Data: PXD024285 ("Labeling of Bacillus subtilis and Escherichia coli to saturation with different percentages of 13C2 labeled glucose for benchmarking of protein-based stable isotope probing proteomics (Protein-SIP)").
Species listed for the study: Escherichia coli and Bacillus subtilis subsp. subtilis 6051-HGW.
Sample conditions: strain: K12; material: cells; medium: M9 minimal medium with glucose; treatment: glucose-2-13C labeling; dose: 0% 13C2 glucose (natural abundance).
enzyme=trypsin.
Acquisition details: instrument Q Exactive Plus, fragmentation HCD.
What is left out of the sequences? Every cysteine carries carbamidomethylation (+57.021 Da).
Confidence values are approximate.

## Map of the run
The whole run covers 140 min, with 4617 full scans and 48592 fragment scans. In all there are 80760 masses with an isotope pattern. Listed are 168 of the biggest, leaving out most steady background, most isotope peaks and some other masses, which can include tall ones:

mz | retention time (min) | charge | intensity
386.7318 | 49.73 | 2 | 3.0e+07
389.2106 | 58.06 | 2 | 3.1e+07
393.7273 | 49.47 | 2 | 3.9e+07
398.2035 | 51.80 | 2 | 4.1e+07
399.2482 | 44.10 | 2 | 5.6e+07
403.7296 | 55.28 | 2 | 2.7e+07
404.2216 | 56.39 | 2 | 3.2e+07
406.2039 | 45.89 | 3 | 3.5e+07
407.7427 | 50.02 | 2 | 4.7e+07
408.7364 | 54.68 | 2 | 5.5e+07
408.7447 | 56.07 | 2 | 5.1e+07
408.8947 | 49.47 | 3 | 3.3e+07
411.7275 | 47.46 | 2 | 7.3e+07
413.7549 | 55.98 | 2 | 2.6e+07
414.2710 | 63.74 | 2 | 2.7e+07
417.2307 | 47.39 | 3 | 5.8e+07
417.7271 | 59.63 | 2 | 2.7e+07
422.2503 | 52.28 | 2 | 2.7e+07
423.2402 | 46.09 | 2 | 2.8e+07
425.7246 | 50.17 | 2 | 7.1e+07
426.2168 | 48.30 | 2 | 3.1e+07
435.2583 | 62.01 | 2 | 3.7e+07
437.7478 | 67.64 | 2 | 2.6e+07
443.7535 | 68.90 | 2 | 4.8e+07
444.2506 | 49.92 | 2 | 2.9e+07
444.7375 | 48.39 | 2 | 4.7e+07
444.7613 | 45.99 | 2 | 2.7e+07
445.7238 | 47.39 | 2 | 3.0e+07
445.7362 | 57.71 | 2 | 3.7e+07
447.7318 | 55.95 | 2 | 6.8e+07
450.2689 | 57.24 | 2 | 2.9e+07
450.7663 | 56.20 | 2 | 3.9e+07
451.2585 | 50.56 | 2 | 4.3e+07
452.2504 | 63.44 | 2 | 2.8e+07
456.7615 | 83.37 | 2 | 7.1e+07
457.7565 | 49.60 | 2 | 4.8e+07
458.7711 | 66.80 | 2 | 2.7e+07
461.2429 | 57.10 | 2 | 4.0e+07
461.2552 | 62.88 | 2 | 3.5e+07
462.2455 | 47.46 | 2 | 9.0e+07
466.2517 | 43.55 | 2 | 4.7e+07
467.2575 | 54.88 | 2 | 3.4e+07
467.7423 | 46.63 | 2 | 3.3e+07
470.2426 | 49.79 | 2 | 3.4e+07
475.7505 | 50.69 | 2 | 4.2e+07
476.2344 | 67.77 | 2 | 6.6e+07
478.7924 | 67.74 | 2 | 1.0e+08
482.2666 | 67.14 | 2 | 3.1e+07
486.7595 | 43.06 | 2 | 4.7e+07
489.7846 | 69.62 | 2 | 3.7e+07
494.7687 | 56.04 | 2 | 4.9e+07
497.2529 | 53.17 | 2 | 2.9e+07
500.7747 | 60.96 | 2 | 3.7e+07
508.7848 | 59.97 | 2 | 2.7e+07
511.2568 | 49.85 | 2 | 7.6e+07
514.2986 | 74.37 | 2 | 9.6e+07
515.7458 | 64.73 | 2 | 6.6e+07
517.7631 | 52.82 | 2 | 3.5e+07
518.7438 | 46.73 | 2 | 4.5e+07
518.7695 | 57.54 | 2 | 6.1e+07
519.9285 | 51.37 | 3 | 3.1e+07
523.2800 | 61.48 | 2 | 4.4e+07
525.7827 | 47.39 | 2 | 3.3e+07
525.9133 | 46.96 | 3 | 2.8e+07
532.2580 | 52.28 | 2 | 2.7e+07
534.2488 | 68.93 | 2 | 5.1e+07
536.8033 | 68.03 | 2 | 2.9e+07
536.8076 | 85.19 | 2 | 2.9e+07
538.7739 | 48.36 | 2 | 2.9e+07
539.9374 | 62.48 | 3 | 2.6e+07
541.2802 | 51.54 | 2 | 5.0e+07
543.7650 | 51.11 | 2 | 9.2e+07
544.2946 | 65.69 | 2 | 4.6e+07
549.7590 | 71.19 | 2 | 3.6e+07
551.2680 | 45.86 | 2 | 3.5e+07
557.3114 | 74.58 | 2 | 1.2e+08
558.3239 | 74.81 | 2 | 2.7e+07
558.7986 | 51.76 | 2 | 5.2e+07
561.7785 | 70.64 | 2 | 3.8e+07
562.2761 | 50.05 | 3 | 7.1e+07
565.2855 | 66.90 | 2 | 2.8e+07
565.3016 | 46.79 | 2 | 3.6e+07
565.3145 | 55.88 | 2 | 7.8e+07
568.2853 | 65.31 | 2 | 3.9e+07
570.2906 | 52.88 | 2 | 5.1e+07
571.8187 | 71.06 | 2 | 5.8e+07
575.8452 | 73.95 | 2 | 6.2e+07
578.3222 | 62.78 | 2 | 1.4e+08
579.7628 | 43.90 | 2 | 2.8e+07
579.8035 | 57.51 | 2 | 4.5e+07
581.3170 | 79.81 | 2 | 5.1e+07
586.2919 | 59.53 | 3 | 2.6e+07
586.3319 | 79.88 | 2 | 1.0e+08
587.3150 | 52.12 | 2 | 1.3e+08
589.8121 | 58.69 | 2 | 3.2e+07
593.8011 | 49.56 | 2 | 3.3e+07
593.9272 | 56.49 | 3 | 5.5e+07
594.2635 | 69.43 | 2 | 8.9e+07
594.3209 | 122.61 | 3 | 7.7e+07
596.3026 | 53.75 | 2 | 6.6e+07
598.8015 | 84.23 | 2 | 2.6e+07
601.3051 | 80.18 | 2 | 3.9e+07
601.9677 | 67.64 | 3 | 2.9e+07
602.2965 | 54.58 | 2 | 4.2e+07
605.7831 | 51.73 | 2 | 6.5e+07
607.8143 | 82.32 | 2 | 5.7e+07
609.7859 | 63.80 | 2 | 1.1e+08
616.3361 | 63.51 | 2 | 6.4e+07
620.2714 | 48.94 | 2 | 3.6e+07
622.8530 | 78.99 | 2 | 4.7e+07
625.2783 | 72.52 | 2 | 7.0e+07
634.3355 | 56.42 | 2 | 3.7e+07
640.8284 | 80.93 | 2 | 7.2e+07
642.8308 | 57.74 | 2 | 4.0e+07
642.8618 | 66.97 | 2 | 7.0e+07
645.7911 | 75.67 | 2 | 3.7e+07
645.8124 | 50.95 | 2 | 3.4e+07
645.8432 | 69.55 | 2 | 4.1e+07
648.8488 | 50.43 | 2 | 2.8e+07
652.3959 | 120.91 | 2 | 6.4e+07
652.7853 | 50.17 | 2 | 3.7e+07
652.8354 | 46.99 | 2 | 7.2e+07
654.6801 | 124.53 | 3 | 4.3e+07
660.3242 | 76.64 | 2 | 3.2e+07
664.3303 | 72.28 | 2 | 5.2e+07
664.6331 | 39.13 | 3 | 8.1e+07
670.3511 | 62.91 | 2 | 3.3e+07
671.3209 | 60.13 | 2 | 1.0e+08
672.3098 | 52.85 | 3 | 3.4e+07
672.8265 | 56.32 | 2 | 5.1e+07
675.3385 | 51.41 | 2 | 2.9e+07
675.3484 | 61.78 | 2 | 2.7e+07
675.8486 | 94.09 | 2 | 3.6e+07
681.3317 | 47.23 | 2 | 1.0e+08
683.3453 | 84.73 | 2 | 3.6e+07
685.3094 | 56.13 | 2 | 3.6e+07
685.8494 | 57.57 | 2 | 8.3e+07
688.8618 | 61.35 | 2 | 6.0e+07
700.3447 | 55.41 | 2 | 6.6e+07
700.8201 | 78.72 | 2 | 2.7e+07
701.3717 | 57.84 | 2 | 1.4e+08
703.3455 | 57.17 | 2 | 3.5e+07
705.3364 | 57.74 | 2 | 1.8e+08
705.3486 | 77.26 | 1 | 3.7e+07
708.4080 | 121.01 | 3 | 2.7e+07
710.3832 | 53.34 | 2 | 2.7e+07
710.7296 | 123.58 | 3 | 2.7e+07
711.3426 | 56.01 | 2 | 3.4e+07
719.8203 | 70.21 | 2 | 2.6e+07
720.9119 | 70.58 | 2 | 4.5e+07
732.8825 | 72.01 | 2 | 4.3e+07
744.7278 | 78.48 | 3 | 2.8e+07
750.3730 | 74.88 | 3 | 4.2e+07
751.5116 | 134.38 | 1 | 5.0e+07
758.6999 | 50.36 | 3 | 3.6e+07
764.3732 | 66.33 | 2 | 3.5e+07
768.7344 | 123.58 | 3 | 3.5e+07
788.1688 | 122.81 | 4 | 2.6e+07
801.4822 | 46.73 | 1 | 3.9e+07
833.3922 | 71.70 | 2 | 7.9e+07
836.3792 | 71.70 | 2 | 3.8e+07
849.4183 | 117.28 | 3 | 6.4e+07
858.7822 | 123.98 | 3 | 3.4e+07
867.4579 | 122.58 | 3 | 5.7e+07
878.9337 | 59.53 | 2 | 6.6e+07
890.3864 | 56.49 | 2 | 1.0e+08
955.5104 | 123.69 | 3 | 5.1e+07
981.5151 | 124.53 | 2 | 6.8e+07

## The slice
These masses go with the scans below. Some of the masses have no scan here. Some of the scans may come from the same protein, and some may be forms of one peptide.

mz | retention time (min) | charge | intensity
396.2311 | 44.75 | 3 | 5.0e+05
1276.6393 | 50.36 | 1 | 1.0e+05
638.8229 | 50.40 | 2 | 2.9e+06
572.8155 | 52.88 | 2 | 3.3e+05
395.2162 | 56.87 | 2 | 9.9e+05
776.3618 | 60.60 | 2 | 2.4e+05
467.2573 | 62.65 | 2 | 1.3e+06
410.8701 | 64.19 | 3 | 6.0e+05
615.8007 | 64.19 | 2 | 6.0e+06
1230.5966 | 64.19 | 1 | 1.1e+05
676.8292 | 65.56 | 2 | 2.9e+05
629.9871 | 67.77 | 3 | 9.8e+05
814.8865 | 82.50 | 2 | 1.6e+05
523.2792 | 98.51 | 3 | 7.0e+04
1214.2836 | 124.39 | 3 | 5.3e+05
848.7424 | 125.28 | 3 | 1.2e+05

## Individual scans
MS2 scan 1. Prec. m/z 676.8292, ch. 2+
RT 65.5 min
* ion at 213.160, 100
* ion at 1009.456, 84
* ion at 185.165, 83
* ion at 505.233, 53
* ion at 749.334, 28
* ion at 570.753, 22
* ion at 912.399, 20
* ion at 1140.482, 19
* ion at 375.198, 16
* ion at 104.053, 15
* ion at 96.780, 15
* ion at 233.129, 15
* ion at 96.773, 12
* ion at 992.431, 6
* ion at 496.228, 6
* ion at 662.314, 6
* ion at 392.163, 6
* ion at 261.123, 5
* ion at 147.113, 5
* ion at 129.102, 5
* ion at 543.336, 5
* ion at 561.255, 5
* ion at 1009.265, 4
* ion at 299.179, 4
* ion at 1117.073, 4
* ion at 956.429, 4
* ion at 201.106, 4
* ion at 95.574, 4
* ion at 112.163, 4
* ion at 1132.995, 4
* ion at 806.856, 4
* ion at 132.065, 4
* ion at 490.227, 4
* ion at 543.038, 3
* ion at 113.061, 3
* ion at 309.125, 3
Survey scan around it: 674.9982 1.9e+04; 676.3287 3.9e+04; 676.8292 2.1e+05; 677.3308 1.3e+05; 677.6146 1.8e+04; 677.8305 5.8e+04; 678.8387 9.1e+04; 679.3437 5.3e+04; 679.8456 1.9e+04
Assignments:
ion	m/z
y_1	147.113
y_4	375.198
y_5	490.227
y_6	561.255
y_7	662.314
y_8	749.334
y_9	912.399
y_10	1009.456
y_10++	505.233
y_11	1140.482
y_11++	570.753
b_2	213.160
y_1-H2O	129.102
y_10-NH3	992.431
y_10-H2O++	496.228
a_2	185.165
internal PY-CO	233.129
internal PY	261.123
internal MPY	392.163
imm(M)	104.053
Top hit: VIMPYSTADGGNK
Conf.: confident
Other possibilities: -
Source protein: Uncharacterized lipoprotein YgeR (ygeR, Q46798)

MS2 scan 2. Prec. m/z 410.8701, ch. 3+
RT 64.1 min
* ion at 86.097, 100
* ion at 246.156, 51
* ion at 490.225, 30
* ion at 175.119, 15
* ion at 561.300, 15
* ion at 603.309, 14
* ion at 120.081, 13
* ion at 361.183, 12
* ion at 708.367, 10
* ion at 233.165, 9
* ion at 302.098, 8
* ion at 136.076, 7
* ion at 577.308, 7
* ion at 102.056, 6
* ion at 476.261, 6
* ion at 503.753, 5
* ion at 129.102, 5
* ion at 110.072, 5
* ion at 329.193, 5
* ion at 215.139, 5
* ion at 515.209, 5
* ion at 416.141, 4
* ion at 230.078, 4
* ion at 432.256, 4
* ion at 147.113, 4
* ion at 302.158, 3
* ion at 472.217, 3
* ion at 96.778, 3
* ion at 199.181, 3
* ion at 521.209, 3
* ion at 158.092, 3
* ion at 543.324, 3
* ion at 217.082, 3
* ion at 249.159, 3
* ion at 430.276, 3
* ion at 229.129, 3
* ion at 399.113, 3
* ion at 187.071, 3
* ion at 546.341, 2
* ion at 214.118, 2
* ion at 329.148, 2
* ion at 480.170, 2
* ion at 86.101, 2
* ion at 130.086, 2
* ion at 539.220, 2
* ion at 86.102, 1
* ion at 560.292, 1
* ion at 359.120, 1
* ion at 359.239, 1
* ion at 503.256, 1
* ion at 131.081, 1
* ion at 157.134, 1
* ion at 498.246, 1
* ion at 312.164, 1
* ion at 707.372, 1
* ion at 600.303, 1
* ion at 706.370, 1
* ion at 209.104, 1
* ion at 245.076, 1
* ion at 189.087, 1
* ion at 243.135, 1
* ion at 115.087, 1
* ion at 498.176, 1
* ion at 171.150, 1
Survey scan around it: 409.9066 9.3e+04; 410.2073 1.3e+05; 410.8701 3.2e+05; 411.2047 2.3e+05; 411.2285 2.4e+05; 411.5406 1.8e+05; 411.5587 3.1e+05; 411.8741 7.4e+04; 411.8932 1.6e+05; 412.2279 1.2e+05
Assignments:
ion	m/z
y_1	175.119
y_2	246.156
y_3	361.183
y_4	490.225
y_5	603.309
y_5++	302.158
b_2	214.118
b_3	329.148
b_5	515.209
y_1-NH3	158.092
y_2-NH3	229.129
y_4-H2O	472.217
internal EG	187.071
internal IE-CO	215.139
internal DE-CO	217.082
internal ND	230.078
internal IE	243.135
internal DE	245.076
internal DEG	302.098
internal NDE	359.120
internal NDEG	416.141
imm(L/I)	86.097
imm(E)	102.056
Top hit: VNDEGIIEDAR
Conf.: confident
Other possibilities: -
Source protein: Iron-sulfur cluster assembly scaffold protein IscU (iscU, P0ACD6)

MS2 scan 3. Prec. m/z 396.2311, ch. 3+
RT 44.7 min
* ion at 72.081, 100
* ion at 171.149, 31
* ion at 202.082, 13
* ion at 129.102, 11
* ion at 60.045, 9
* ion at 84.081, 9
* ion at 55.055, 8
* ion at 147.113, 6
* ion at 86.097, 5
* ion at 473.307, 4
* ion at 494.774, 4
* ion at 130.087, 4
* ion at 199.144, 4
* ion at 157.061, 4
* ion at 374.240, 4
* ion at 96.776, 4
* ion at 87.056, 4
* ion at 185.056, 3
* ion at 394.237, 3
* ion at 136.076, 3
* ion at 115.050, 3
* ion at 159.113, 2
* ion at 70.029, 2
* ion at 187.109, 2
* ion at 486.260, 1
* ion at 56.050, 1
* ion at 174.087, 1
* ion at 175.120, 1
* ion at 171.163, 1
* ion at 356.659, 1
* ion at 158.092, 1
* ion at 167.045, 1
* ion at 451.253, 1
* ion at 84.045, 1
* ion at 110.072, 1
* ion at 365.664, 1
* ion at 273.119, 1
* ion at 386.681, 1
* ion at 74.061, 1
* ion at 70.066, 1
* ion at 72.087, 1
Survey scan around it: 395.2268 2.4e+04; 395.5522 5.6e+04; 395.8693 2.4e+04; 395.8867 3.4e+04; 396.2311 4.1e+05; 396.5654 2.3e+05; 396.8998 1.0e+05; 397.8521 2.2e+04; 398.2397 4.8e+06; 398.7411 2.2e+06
Assignments:
ion	m/z
y_1	147.113
y_1++	74.061
b_2	202.082
y_1-H2O	129.102
y_1-NH3	130.087
b_2-NH3	185.056
a_1	60.045
a_2	174.087
imm(V)	72.081
imm(K-NH3)	84.081
imm(L/I)	86.097
imm(N)	87.056
Top hit: SNTLANAVGVLK
Conf.: tentative
Other possibilities: -
Source protein: Methylenetetrahydrofolate--tRNA-(uracil-5-)-methyltransferase TrmFO (trmFO, P39815, Bacillus subtilis), if the peptide is right

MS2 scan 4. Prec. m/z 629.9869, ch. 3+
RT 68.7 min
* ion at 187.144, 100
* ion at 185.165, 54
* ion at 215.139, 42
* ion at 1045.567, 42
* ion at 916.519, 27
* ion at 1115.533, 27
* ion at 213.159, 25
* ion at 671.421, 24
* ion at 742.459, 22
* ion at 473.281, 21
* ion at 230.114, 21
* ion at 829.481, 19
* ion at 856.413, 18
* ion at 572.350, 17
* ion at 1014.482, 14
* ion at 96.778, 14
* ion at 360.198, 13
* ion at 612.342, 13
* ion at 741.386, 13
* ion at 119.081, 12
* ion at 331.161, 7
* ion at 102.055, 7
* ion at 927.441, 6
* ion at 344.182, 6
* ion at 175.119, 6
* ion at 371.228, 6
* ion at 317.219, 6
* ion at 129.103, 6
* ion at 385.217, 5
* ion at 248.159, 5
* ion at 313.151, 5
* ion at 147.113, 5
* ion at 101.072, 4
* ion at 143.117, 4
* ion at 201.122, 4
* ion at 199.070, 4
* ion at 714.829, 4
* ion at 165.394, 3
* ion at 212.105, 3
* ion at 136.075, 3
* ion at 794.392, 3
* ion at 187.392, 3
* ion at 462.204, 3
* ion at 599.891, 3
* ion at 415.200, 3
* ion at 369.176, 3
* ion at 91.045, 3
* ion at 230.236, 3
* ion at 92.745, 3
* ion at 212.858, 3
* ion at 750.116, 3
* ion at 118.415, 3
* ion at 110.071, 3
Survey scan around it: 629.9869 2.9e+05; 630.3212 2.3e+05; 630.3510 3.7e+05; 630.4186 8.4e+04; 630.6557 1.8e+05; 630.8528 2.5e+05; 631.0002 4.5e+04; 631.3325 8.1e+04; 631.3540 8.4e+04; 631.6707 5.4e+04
Assignments:
ion	m/z
y_1	147.113
y_2	248.159
y_3	385.217
y_6	612.342
y_7	741.386
y_8	856.413
y_9	927.441
y_10	1014.482
y_11	1115.533
b_2	213.159
y_1-H2O	129.103
y_14-H2O++	714.829
a_2	185.165
internal TQT-H2O	313.151
internal TQT	331.161
imm(Q)	101.072
imm(E)	102.055
imm(H)	110.071
Top hit: VLTQTMVTSADEGGLHTK
Conf.: confident
Other possibilities: -
Source protein: Type II NADH:quinone oxidoreductase (ndh, P00393)
Likely interfering peptide: TLESSAVVIGQR [z=2] - y_1 175.119, b_2 215.139, b_3 344.182, y_3 360.198, y_4 473.281, y_5 572.350, y_6 671.421, y_7 742.459, y_8 829.481, y_9 916.519, y_10 1045.567

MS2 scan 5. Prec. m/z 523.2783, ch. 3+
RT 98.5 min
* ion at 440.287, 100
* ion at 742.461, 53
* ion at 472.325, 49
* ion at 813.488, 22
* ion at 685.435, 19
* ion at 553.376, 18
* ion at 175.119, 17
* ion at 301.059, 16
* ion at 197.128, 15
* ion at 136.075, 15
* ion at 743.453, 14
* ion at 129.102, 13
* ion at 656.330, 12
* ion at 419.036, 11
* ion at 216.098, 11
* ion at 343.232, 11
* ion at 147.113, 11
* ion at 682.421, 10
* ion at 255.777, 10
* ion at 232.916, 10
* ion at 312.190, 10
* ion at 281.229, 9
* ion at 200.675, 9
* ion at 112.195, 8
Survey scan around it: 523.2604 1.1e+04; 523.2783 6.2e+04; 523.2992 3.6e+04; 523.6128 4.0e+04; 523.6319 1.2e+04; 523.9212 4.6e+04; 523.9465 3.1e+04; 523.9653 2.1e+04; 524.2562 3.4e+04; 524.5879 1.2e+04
Assignments:
ion	m/z
y_1	147.113
y_3	343.232
y_4	440.287
y_5	553.376
y_6	682.421
b_2	216.098
y_1-H2O	129.102
Top hit: NTDIAEELELPPVK
Conf.: fairly confident
Other possibilities: -
Source protein: Iron-sulfur cluster assembly scaffold protein IscU (iscU, P0ACD6)

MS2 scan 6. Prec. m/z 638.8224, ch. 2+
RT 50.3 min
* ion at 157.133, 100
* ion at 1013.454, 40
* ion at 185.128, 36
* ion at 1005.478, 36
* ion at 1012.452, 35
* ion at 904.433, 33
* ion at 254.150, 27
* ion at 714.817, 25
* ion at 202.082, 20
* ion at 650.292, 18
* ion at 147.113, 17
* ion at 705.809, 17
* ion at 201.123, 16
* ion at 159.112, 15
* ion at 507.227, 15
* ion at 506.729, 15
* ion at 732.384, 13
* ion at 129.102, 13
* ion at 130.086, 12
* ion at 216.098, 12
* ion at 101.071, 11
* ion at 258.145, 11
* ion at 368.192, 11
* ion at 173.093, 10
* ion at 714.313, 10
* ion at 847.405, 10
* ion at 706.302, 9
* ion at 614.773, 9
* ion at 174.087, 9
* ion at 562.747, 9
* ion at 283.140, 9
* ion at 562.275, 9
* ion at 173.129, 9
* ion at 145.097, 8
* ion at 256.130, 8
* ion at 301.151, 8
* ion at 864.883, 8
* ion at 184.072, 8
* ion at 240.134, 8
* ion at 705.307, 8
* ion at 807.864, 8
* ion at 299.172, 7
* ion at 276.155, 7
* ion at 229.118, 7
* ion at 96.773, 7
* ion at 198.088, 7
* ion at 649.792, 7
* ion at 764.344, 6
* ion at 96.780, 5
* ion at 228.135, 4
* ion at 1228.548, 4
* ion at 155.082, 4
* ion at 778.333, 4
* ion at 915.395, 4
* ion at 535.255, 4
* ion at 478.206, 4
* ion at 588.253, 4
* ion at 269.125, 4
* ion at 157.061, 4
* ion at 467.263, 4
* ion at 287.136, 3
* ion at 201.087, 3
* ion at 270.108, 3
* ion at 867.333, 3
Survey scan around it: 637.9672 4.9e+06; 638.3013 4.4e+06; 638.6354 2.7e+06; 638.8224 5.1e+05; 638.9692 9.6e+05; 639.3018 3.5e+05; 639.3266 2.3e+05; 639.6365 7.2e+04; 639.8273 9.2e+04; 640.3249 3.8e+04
Assignments:
ion	m/z
y_1	147.113
y_5	562.275
y_7	732.384
y_8	847.405
y_9	904.433
y_10	1005.478
b_2	173.093
y_1-H2O	129.102
y_1-NH3	130.086
y_2-NH3	201.123
b_2-H2O	155.082
b_3-H2O	254.150
a_2	145.097
internal VTG-H2O	240.134
internal VTG	258.145
imm(Q)	101.071
Top hit: ATVTGDGLSQEAK
Conf.: confident
Other possibilities: -
Source protein: Potassium binding protein Kbp (kbp, P0ADE6)
Likely interfering peptide: ALNSVEASQPHQDQMEK [z=3] - b_2 185.128, y_2 276.155, b_3 299.172, y_4 535.255, y_6 778.333, y_7 915.395, y_8 1012.452

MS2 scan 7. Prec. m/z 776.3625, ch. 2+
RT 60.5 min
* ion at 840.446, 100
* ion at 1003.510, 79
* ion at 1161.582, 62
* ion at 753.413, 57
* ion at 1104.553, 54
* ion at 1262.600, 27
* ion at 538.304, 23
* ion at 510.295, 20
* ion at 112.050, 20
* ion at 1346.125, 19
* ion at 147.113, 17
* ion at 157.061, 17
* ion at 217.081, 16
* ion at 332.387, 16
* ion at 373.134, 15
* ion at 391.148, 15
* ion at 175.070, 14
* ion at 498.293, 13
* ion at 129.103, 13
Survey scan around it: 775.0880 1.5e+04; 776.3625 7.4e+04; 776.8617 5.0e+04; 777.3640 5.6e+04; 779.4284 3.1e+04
Assignments:
ion	m/z
y_1	147.113
y_4	510.295
y_7	753.413
y_8	840.446
y_9	1003.510
y_10	1104.553
y_11	1161.582
b_2	175.070
b_4	391.148
y_1-H2O	129.103
b_2-H2O	157.061
b_4-H2O	373.134
internal DT	217.081
Top hit: SSDTGTYSGSVYTVK
Conf.: confident
Other possibilities: -
Source protein: Uncharacterized lipoprotein YgeR (ygeR, Q46798)

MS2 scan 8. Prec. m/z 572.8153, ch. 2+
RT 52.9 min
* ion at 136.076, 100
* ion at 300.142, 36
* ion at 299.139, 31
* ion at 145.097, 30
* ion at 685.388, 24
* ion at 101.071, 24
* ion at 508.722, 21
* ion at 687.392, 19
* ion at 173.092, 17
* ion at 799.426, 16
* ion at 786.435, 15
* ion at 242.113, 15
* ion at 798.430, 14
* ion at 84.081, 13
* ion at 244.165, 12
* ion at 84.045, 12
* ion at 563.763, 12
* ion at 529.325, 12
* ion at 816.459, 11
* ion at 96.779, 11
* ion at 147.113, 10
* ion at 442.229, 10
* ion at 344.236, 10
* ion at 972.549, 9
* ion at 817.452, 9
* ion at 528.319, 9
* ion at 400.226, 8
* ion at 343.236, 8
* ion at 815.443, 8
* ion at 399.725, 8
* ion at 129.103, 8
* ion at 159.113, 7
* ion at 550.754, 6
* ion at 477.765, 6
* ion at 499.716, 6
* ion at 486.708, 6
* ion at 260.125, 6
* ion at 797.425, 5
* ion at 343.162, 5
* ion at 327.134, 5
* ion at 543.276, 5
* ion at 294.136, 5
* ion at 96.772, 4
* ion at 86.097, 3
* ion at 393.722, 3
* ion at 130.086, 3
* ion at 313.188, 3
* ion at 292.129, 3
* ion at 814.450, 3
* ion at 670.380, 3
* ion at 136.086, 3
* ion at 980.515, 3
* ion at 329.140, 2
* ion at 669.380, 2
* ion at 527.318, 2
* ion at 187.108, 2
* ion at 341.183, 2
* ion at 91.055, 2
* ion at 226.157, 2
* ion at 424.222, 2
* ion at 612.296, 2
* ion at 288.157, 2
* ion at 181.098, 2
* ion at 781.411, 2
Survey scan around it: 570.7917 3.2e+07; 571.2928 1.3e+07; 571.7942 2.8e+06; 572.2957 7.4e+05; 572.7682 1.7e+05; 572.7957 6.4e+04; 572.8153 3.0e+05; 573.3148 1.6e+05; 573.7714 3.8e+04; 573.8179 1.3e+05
Assignments:
ion	m/z
y_1	147.113
y_2	244.165
y_3	343.236
y_7	685.388
y_8	786.435
y_8++	393.722
y_10	972.549
b_2	173.092
b_3	260.125
y_1-H2O	129.103
y_1-NH3	130.086
y_2-H2O	226.157
y_10-H2O++	477.765
b_3-H2O	242.113
b_4-H2O	341.183
b_5-H2O	442.229
b_11-H2O	980.515
a_2	145.097
internal SVT	288.157
internal PSSA	343.162
imm(K-NH3)	84.081
Top hit: TASVTPSSAVPK
Conf.: confident
Other possibilities: -
Source protein: Uncharacterized lipoprotein YgeR (ygeR, Q46798)

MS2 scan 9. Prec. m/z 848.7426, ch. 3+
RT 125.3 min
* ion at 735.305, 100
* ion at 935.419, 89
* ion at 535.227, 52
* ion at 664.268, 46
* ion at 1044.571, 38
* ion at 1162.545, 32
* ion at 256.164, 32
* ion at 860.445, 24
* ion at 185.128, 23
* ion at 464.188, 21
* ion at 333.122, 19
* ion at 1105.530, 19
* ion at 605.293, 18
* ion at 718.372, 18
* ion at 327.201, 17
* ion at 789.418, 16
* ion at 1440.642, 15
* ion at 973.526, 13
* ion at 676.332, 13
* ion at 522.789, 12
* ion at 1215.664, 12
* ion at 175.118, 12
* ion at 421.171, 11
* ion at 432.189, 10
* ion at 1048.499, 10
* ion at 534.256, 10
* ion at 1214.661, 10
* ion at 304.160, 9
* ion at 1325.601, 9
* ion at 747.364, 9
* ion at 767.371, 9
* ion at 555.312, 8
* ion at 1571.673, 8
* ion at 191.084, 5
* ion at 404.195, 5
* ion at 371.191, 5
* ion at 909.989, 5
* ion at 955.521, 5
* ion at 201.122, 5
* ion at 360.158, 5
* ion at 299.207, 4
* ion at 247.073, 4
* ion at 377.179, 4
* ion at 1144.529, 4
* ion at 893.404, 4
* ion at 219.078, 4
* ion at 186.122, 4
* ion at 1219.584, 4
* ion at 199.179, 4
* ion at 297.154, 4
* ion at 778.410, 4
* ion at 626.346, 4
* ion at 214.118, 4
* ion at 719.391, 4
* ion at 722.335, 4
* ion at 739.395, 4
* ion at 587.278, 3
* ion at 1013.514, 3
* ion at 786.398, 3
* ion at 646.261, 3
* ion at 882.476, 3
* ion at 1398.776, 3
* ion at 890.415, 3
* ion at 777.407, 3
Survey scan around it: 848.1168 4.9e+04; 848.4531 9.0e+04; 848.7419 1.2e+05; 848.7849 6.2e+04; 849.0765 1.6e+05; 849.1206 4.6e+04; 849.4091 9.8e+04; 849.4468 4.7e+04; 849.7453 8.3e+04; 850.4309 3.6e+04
Assignments:
ion	m/z
y_1	175.118
y_2	304.160
y_3	464.188
y_4	535.227
y_5	664.268
y_6	735.305
y_8	935.419
y_9	1048.499
y_10	1105.530
y_11	1162.545
y_12	1325.601
y_13	1440.642
y_14	1571.673
b_2	185.128
b_3	256.164
b_4	327.201
b_6	605.293
b_7	718.372
b_8	789.418
b_9	860.445
b_10	973.526
b_12	1219.584
y_5-H2O	646.261
y_11-H2O	1144.529
b_6-H2O	587.278
b_10-H2O	955.521
a_4	299.207
internal LS	201.122
internal MD-CO	219.078
internal MD	247.073
internal LMD	360.158
internal DIAA	371.191
internal AAYD	421.171
Top hit: ALAAYDIAALMDYGGLSLAEACER
Conf.: confident
Other possibilities: -
Source protein: Isoaspartyl peptidase (iaaA, P37595)

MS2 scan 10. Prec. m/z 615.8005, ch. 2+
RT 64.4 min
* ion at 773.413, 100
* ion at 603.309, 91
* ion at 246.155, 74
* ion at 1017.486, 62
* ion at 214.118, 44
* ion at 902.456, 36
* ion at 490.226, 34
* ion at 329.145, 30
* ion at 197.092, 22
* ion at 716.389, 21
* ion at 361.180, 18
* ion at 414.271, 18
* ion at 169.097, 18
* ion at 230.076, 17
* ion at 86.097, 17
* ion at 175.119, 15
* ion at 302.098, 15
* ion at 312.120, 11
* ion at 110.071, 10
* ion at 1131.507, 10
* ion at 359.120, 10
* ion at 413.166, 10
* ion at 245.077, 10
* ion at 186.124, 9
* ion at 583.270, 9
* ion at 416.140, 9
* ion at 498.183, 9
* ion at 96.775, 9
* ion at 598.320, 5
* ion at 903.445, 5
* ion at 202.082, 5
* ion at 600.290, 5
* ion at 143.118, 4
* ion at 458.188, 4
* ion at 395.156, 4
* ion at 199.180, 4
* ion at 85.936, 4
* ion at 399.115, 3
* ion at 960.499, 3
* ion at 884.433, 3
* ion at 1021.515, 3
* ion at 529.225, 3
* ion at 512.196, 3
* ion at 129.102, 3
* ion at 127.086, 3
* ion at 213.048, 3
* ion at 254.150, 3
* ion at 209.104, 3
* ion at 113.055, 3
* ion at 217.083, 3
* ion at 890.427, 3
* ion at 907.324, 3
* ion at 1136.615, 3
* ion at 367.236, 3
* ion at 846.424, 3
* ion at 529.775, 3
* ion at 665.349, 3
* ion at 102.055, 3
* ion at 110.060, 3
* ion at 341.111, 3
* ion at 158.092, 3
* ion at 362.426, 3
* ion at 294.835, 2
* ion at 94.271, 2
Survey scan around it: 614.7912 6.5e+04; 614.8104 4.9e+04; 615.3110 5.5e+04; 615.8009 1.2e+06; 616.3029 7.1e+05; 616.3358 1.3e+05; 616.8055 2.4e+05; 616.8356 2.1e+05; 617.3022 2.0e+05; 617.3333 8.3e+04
The same neutral mass as scan 2, at another charge and at about the same time. Shared peaks include scan 2's b_2, b_3, y_1, y_2, y_3, y_4 and y_5.
Assignments:
ion	m/z
y_1	175.119
y_2	246.155
y_3	361.180
y_4	490.226
y_5	603.309
y_6	716.389
y_7	773.413
y_8	902.456
y_9	1017.486
b_2	214.118
b_3	329.145
b_4	458.188
y_1-NH3	158.092
b_2-NH3	197.092
b_3-NH3	312.120
b_5-NH3	498.183
a_2	186.124
internal ND-CO	202.082
internal DE-CO	217.083
internal ND	230.076
internal DE	245.077
internal DEG	302.098
internal NDE-H2O	341.111
internal NDE	359.120
internal NDEG	416.140
imm(L/I)	86.097
imm(E)	102.055
Top hit: VNDEGIIEDAR
Conf.: confident
Other possibilities: -
Source protein: Iron-sulfur cluster assembly scaffold protein IscU (iscU, P0ACD6)

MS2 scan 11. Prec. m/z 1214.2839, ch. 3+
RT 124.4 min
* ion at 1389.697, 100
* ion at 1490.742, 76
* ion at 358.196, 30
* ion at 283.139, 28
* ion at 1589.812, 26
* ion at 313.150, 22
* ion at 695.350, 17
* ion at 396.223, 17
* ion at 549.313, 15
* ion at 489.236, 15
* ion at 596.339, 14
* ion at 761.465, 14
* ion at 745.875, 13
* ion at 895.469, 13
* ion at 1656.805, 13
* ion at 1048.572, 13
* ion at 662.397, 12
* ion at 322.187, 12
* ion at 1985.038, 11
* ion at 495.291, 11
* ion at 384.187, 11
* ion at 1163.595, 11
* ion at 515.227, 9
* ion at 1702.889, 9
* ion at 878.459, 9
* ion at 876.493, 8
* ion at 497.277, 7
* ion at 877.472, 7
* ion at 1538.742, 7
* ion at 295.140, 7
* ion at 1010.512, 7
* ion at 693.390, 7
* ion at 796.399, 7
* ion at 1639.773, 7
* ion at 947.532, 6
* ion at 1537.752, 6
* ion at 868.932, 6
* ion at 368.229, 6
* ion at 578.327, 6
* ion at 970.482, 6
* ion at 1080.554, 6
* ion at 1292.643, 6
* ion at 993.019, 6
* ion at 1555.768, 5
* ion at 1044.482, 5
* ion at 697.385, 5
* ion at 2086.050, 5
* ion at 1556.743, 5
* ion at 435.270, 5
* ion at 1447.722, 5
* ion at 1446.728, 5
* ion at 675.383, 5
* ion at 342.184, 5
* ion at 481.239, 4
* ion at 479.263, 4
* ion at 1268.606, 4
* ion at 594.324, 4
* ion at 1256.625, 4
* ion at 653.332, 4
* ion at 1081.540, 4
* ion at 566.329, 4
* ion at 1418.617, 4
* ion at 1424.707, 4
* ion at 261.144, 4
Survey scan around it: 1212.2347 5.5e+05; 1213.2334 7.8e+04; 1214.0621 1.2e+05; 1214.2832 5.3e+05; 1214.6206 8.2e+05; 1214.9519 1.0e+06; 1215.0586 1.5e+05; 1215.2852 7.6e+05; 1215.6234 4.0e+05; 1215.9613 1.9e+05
Assignments:
ion	m/z
y_2	322.187
y_3	435.270
y_4	549.313
y_5	662.397
y_6	761.465
y_7	876.493
y_8	947.532
y_9	1048.572
y_10	1163.595
y_11	1292.643
y_12	1389.697
y_12++	695.350
y_13	1490.742
y_13++	745.875
y_14	1589.812
y_15	1702.889
y_18	1985.038
y_18++	993.019
b_5	515.227
b_8	796.399
b_9	895.469
b_11	1080.554
b_13	1268.606
b_16	1555.768
b_17	1656.805
b_16-H2O	1537.752
b_16-NH3	1538.742
b_17-NH3	1639.773
internal PNA	283.139
internal PNT-H2O	295.140
internal PNT	313.150
internal NTPA	384.187
internal PNAL	396.223
internal PNTPA	481.239
internal PALVN	495.291
internal PALVNA	566.329
internal PNTPAL	594.324
internal PNALVT	596.339
Top hit: AMPNTPALVNAGMTSVTPNALVTPEDTADVLNIFR
Conf.: confident
Other possibilities: -
Source protein: Pyrroline-5-carboxylate reductase (proC, P0A9L8)

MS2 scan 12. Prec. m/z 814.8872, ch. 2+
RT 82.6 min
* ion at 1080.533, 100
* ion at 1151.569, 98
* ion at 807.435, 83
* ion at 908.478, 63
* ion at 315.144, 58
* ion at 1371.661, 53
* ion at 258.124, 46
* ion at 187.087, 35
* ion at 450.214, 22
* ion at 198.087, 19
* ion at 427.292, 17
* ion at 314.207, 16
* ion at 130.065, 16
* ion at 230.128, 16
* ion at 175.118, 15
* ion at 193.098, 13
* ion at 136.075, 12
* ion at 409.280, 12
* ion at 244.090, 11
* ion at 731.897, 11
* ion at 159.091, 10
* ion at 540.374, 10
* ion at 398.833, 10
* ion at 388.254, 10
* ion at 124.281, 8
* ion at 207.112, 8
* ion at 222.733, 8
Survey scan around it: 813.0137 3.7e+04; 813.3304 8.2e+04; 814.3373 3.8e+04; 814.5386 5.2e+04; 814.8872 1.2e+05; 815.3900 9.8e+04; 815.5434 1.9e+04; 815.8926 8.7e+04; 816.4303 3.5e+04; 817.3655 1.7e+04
Assignments:
ion	m/z
y_1	175.118
y_7	807.435
y_8	908.478
y_10	1080.533
y_11	1151.569
y_13	1371.661
b_2	258.124
b_3	315.144
a_2	230.128
internal AGD	244.090
imm(Y)	136.075
imm(W)	159.091
Top hit: AWGYAGDTPTTGIYR
Conf.: confident
Other possibilities: -
Source protein: Isoaspartyl peptidase (iaaA, P37595)

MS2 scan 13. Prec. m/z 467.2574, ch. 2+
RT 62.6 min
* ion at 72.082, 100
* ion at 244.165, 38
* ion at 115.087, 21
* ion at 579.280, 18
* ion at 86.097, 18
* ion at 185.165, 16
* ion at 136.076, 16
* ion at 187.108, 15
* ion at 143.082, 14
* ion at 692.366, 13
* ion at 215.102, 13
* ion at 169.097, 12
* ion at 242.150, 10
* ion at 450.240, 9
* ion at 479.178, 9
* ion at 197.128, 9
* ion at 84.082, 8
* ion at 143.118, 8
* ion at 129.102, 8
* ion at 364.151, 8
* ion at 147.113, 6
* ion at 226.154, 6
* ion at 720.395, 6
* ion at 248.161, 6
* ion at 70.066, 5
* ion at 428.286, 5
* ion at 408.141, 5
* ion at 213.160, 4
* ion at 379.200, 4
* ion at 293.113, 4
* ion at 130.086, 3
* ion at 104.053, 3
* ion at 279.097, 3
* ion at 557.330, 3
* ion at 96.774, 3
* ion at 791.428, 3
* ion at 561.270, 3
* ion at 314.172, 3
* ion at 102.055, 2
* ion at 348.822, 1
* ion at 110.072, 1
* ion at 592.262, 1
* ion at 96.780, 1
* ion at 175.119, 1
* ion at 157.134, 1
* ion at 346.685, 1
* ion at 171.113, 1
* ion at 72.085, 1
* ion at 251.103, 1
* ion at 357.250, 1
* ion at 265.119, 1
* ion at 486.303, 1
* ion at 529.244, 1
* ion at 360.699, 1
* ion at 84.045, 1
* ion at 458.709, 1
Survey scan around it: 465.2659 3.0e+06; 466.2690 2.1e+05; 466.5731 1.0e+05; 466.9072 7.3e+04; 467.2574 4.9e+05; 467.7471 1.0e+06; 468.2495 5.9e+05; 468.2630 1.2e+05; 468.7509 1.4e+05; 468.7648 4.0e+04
Assignments:
ion	m/z
y_1	147.113
y_2	248.161
y_3	379.200
y_4	450.240
y_5	579.280
y_6	692.366
y_6++	346.685
y_7	791.428
b_2	143.082
b_3	242.150
y_1-H2O	129.102
y_1-NH3	130.086
y_5-H2O	561.270
a_2	115.087
internal AV-CO	143.118
internal AV	171.113
internal VI-CO	185.165
internal VI	213.160
internal IEA	314.172
imm(V)	72.082
imm(E-H2O)	84.045
imm(K-NH3)	84.082
imm(L/I)	86.097
imm(E)	102.055
imm(M)	104.053
Top hit: AAVIEAMTK
Conf.: confident
Other possibilities: -
Source protein: Pyrroline-5-carboxylate reductase (proC, P0A9L8)
Likely interfering peptide: VDYEAIPK [z=2] - b_2 215.102, y_2 244.165, y_3 357.250, y_4 428.286, y_5 557.330, y_6 720.395

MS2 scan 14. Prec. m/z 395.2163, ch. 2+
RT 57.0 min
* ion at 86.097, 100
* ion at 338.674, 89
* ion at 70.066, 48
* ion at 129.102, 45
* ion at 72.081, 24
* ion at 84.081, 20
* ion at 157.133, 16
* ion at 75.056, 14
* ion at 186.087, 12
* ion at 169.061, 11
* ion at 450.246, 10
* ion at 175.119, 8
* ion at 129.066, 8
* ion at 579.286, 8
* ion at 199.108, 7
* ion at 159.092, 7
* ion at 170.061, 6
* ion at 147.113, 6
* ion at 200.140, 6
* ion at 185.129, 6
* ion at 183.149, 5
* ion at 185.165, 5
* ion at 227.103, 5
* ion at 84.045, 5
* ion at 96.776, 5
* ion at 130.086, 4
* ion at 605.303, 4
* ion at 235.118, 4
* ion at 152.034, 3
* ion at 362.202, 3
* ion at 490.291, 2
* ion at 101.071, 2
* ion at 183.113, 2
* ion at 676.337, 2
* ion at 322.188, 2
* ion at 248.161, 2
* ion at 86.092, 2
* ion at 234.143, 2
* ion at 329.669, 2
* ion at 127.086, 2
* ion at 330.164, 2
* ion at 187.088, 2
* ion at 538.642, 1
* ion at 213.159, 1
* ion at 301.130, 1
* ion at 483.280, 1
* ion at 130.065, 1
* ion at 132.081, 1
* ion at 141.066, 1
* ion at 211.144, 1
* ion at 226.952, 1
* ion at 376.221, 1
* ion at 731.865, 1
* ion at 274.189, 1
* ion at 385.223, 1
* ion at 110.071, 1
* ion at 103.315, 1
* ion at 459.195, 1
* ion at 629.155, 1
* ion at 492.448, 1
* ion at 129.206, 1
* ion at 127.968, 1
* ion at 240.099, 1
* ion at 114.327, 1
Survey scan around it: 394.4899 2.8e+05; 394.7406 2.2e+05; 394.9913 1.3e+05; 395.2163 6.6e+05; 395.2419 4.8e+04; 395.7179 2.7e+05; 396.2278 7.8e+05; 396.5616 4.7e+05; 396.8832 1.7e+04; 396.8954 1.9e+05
Assignments:
ion	m/z
y_1	147.113
y_2	234.143
y_4	362.202
y_6	605.303
y_7	676.337
y_7++	338.674
b_2	185.129
y_1-H2O	129.102
y_1-NH3	130.086
y_7-H2O++	329.669
y_7-NH3++	330.164
a_2	157.133
internal AG-CO	101.071
internal AG	129.066
internal GWG	301.130
imm(K-NH3)	84.081
imm(L/I)	86.097
imm(W)	159.092
Top hit: LAGWGASK
Conf.: fairly confident
Other possibilities: -
Source protein: Phosphatidylserine decarboxylase proenzyme (psd, P0A8K3)

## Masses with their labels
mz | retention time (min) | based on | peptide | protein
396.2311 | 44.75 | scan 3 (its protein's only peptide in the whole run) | SNTLANAVGVLK (uncertain) | trmFO, if the peptide is right (rests on one peptide)
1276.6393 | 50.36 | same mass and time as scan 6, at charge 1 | ATVTGDGLSQEAK | kbp
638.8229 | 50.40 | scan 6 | ATVTGDGLSQEAK | kbp
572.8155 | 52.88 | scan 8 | TASVTPSSAVPK | ygeR
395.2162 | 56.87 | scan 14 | LAGWGASK | psd
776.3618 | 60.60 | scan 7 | SSDTGTYSGSVYTVK | ygeR
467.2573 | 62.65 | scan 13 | AAVIEAMTK | proC
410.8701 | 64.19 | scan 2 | VNDEGIIEDAR | iscU
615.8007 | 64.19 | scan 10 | VNDEGIIEDAR | iscU
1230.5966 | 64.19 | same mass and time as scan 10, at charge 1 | VNDEGIIEDAR | iscU
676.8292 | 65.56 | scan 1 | VIMPYSTADGGNK | ygeR
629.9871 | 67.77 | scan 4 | VLTQTMVTSADEGGLHTK | ndh
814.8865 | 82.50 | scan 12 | AWGYAGDTPTTGIYR | iaaA
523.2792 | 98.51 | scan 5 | NTDIAEELELPPVK | iscU
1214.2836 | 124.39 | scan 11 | AMPNTPALVNAGMTSVTPNALVTPEDTADVLNIFR | proC
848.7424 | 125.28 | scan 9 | ALAAYDIAALMDYGGLSLAEACER | iaaA

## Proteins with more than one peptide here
- Scans 1, 7 and 8: 3 peptides of Uncharacterized lipoprotein YgeR (ygeR, Q46798). These scans cover residues 31-45, 104-115 and 134-146 of its 251 residues.
- Scans 2, 5 and 10: 2 peptides of Iron-sulfur cluster assembly scaffold protein IscU (iscU, P0ACD6). These scans cover residues 47-57 and 90-103 of its 128 residues.
- Scans 9 and 12: 2 peptides of Isoaspartyl peptidase (iaaA, P37595). These scans cover residues 239-262 and 298-312 of its 321 residues.
- Scans 11 and 13: 2 peptides of Pyrroline-5-carboxylate reductase (proC, P0A9L8). These scans cover residues 118-152 and 250-258 of its 269 residues.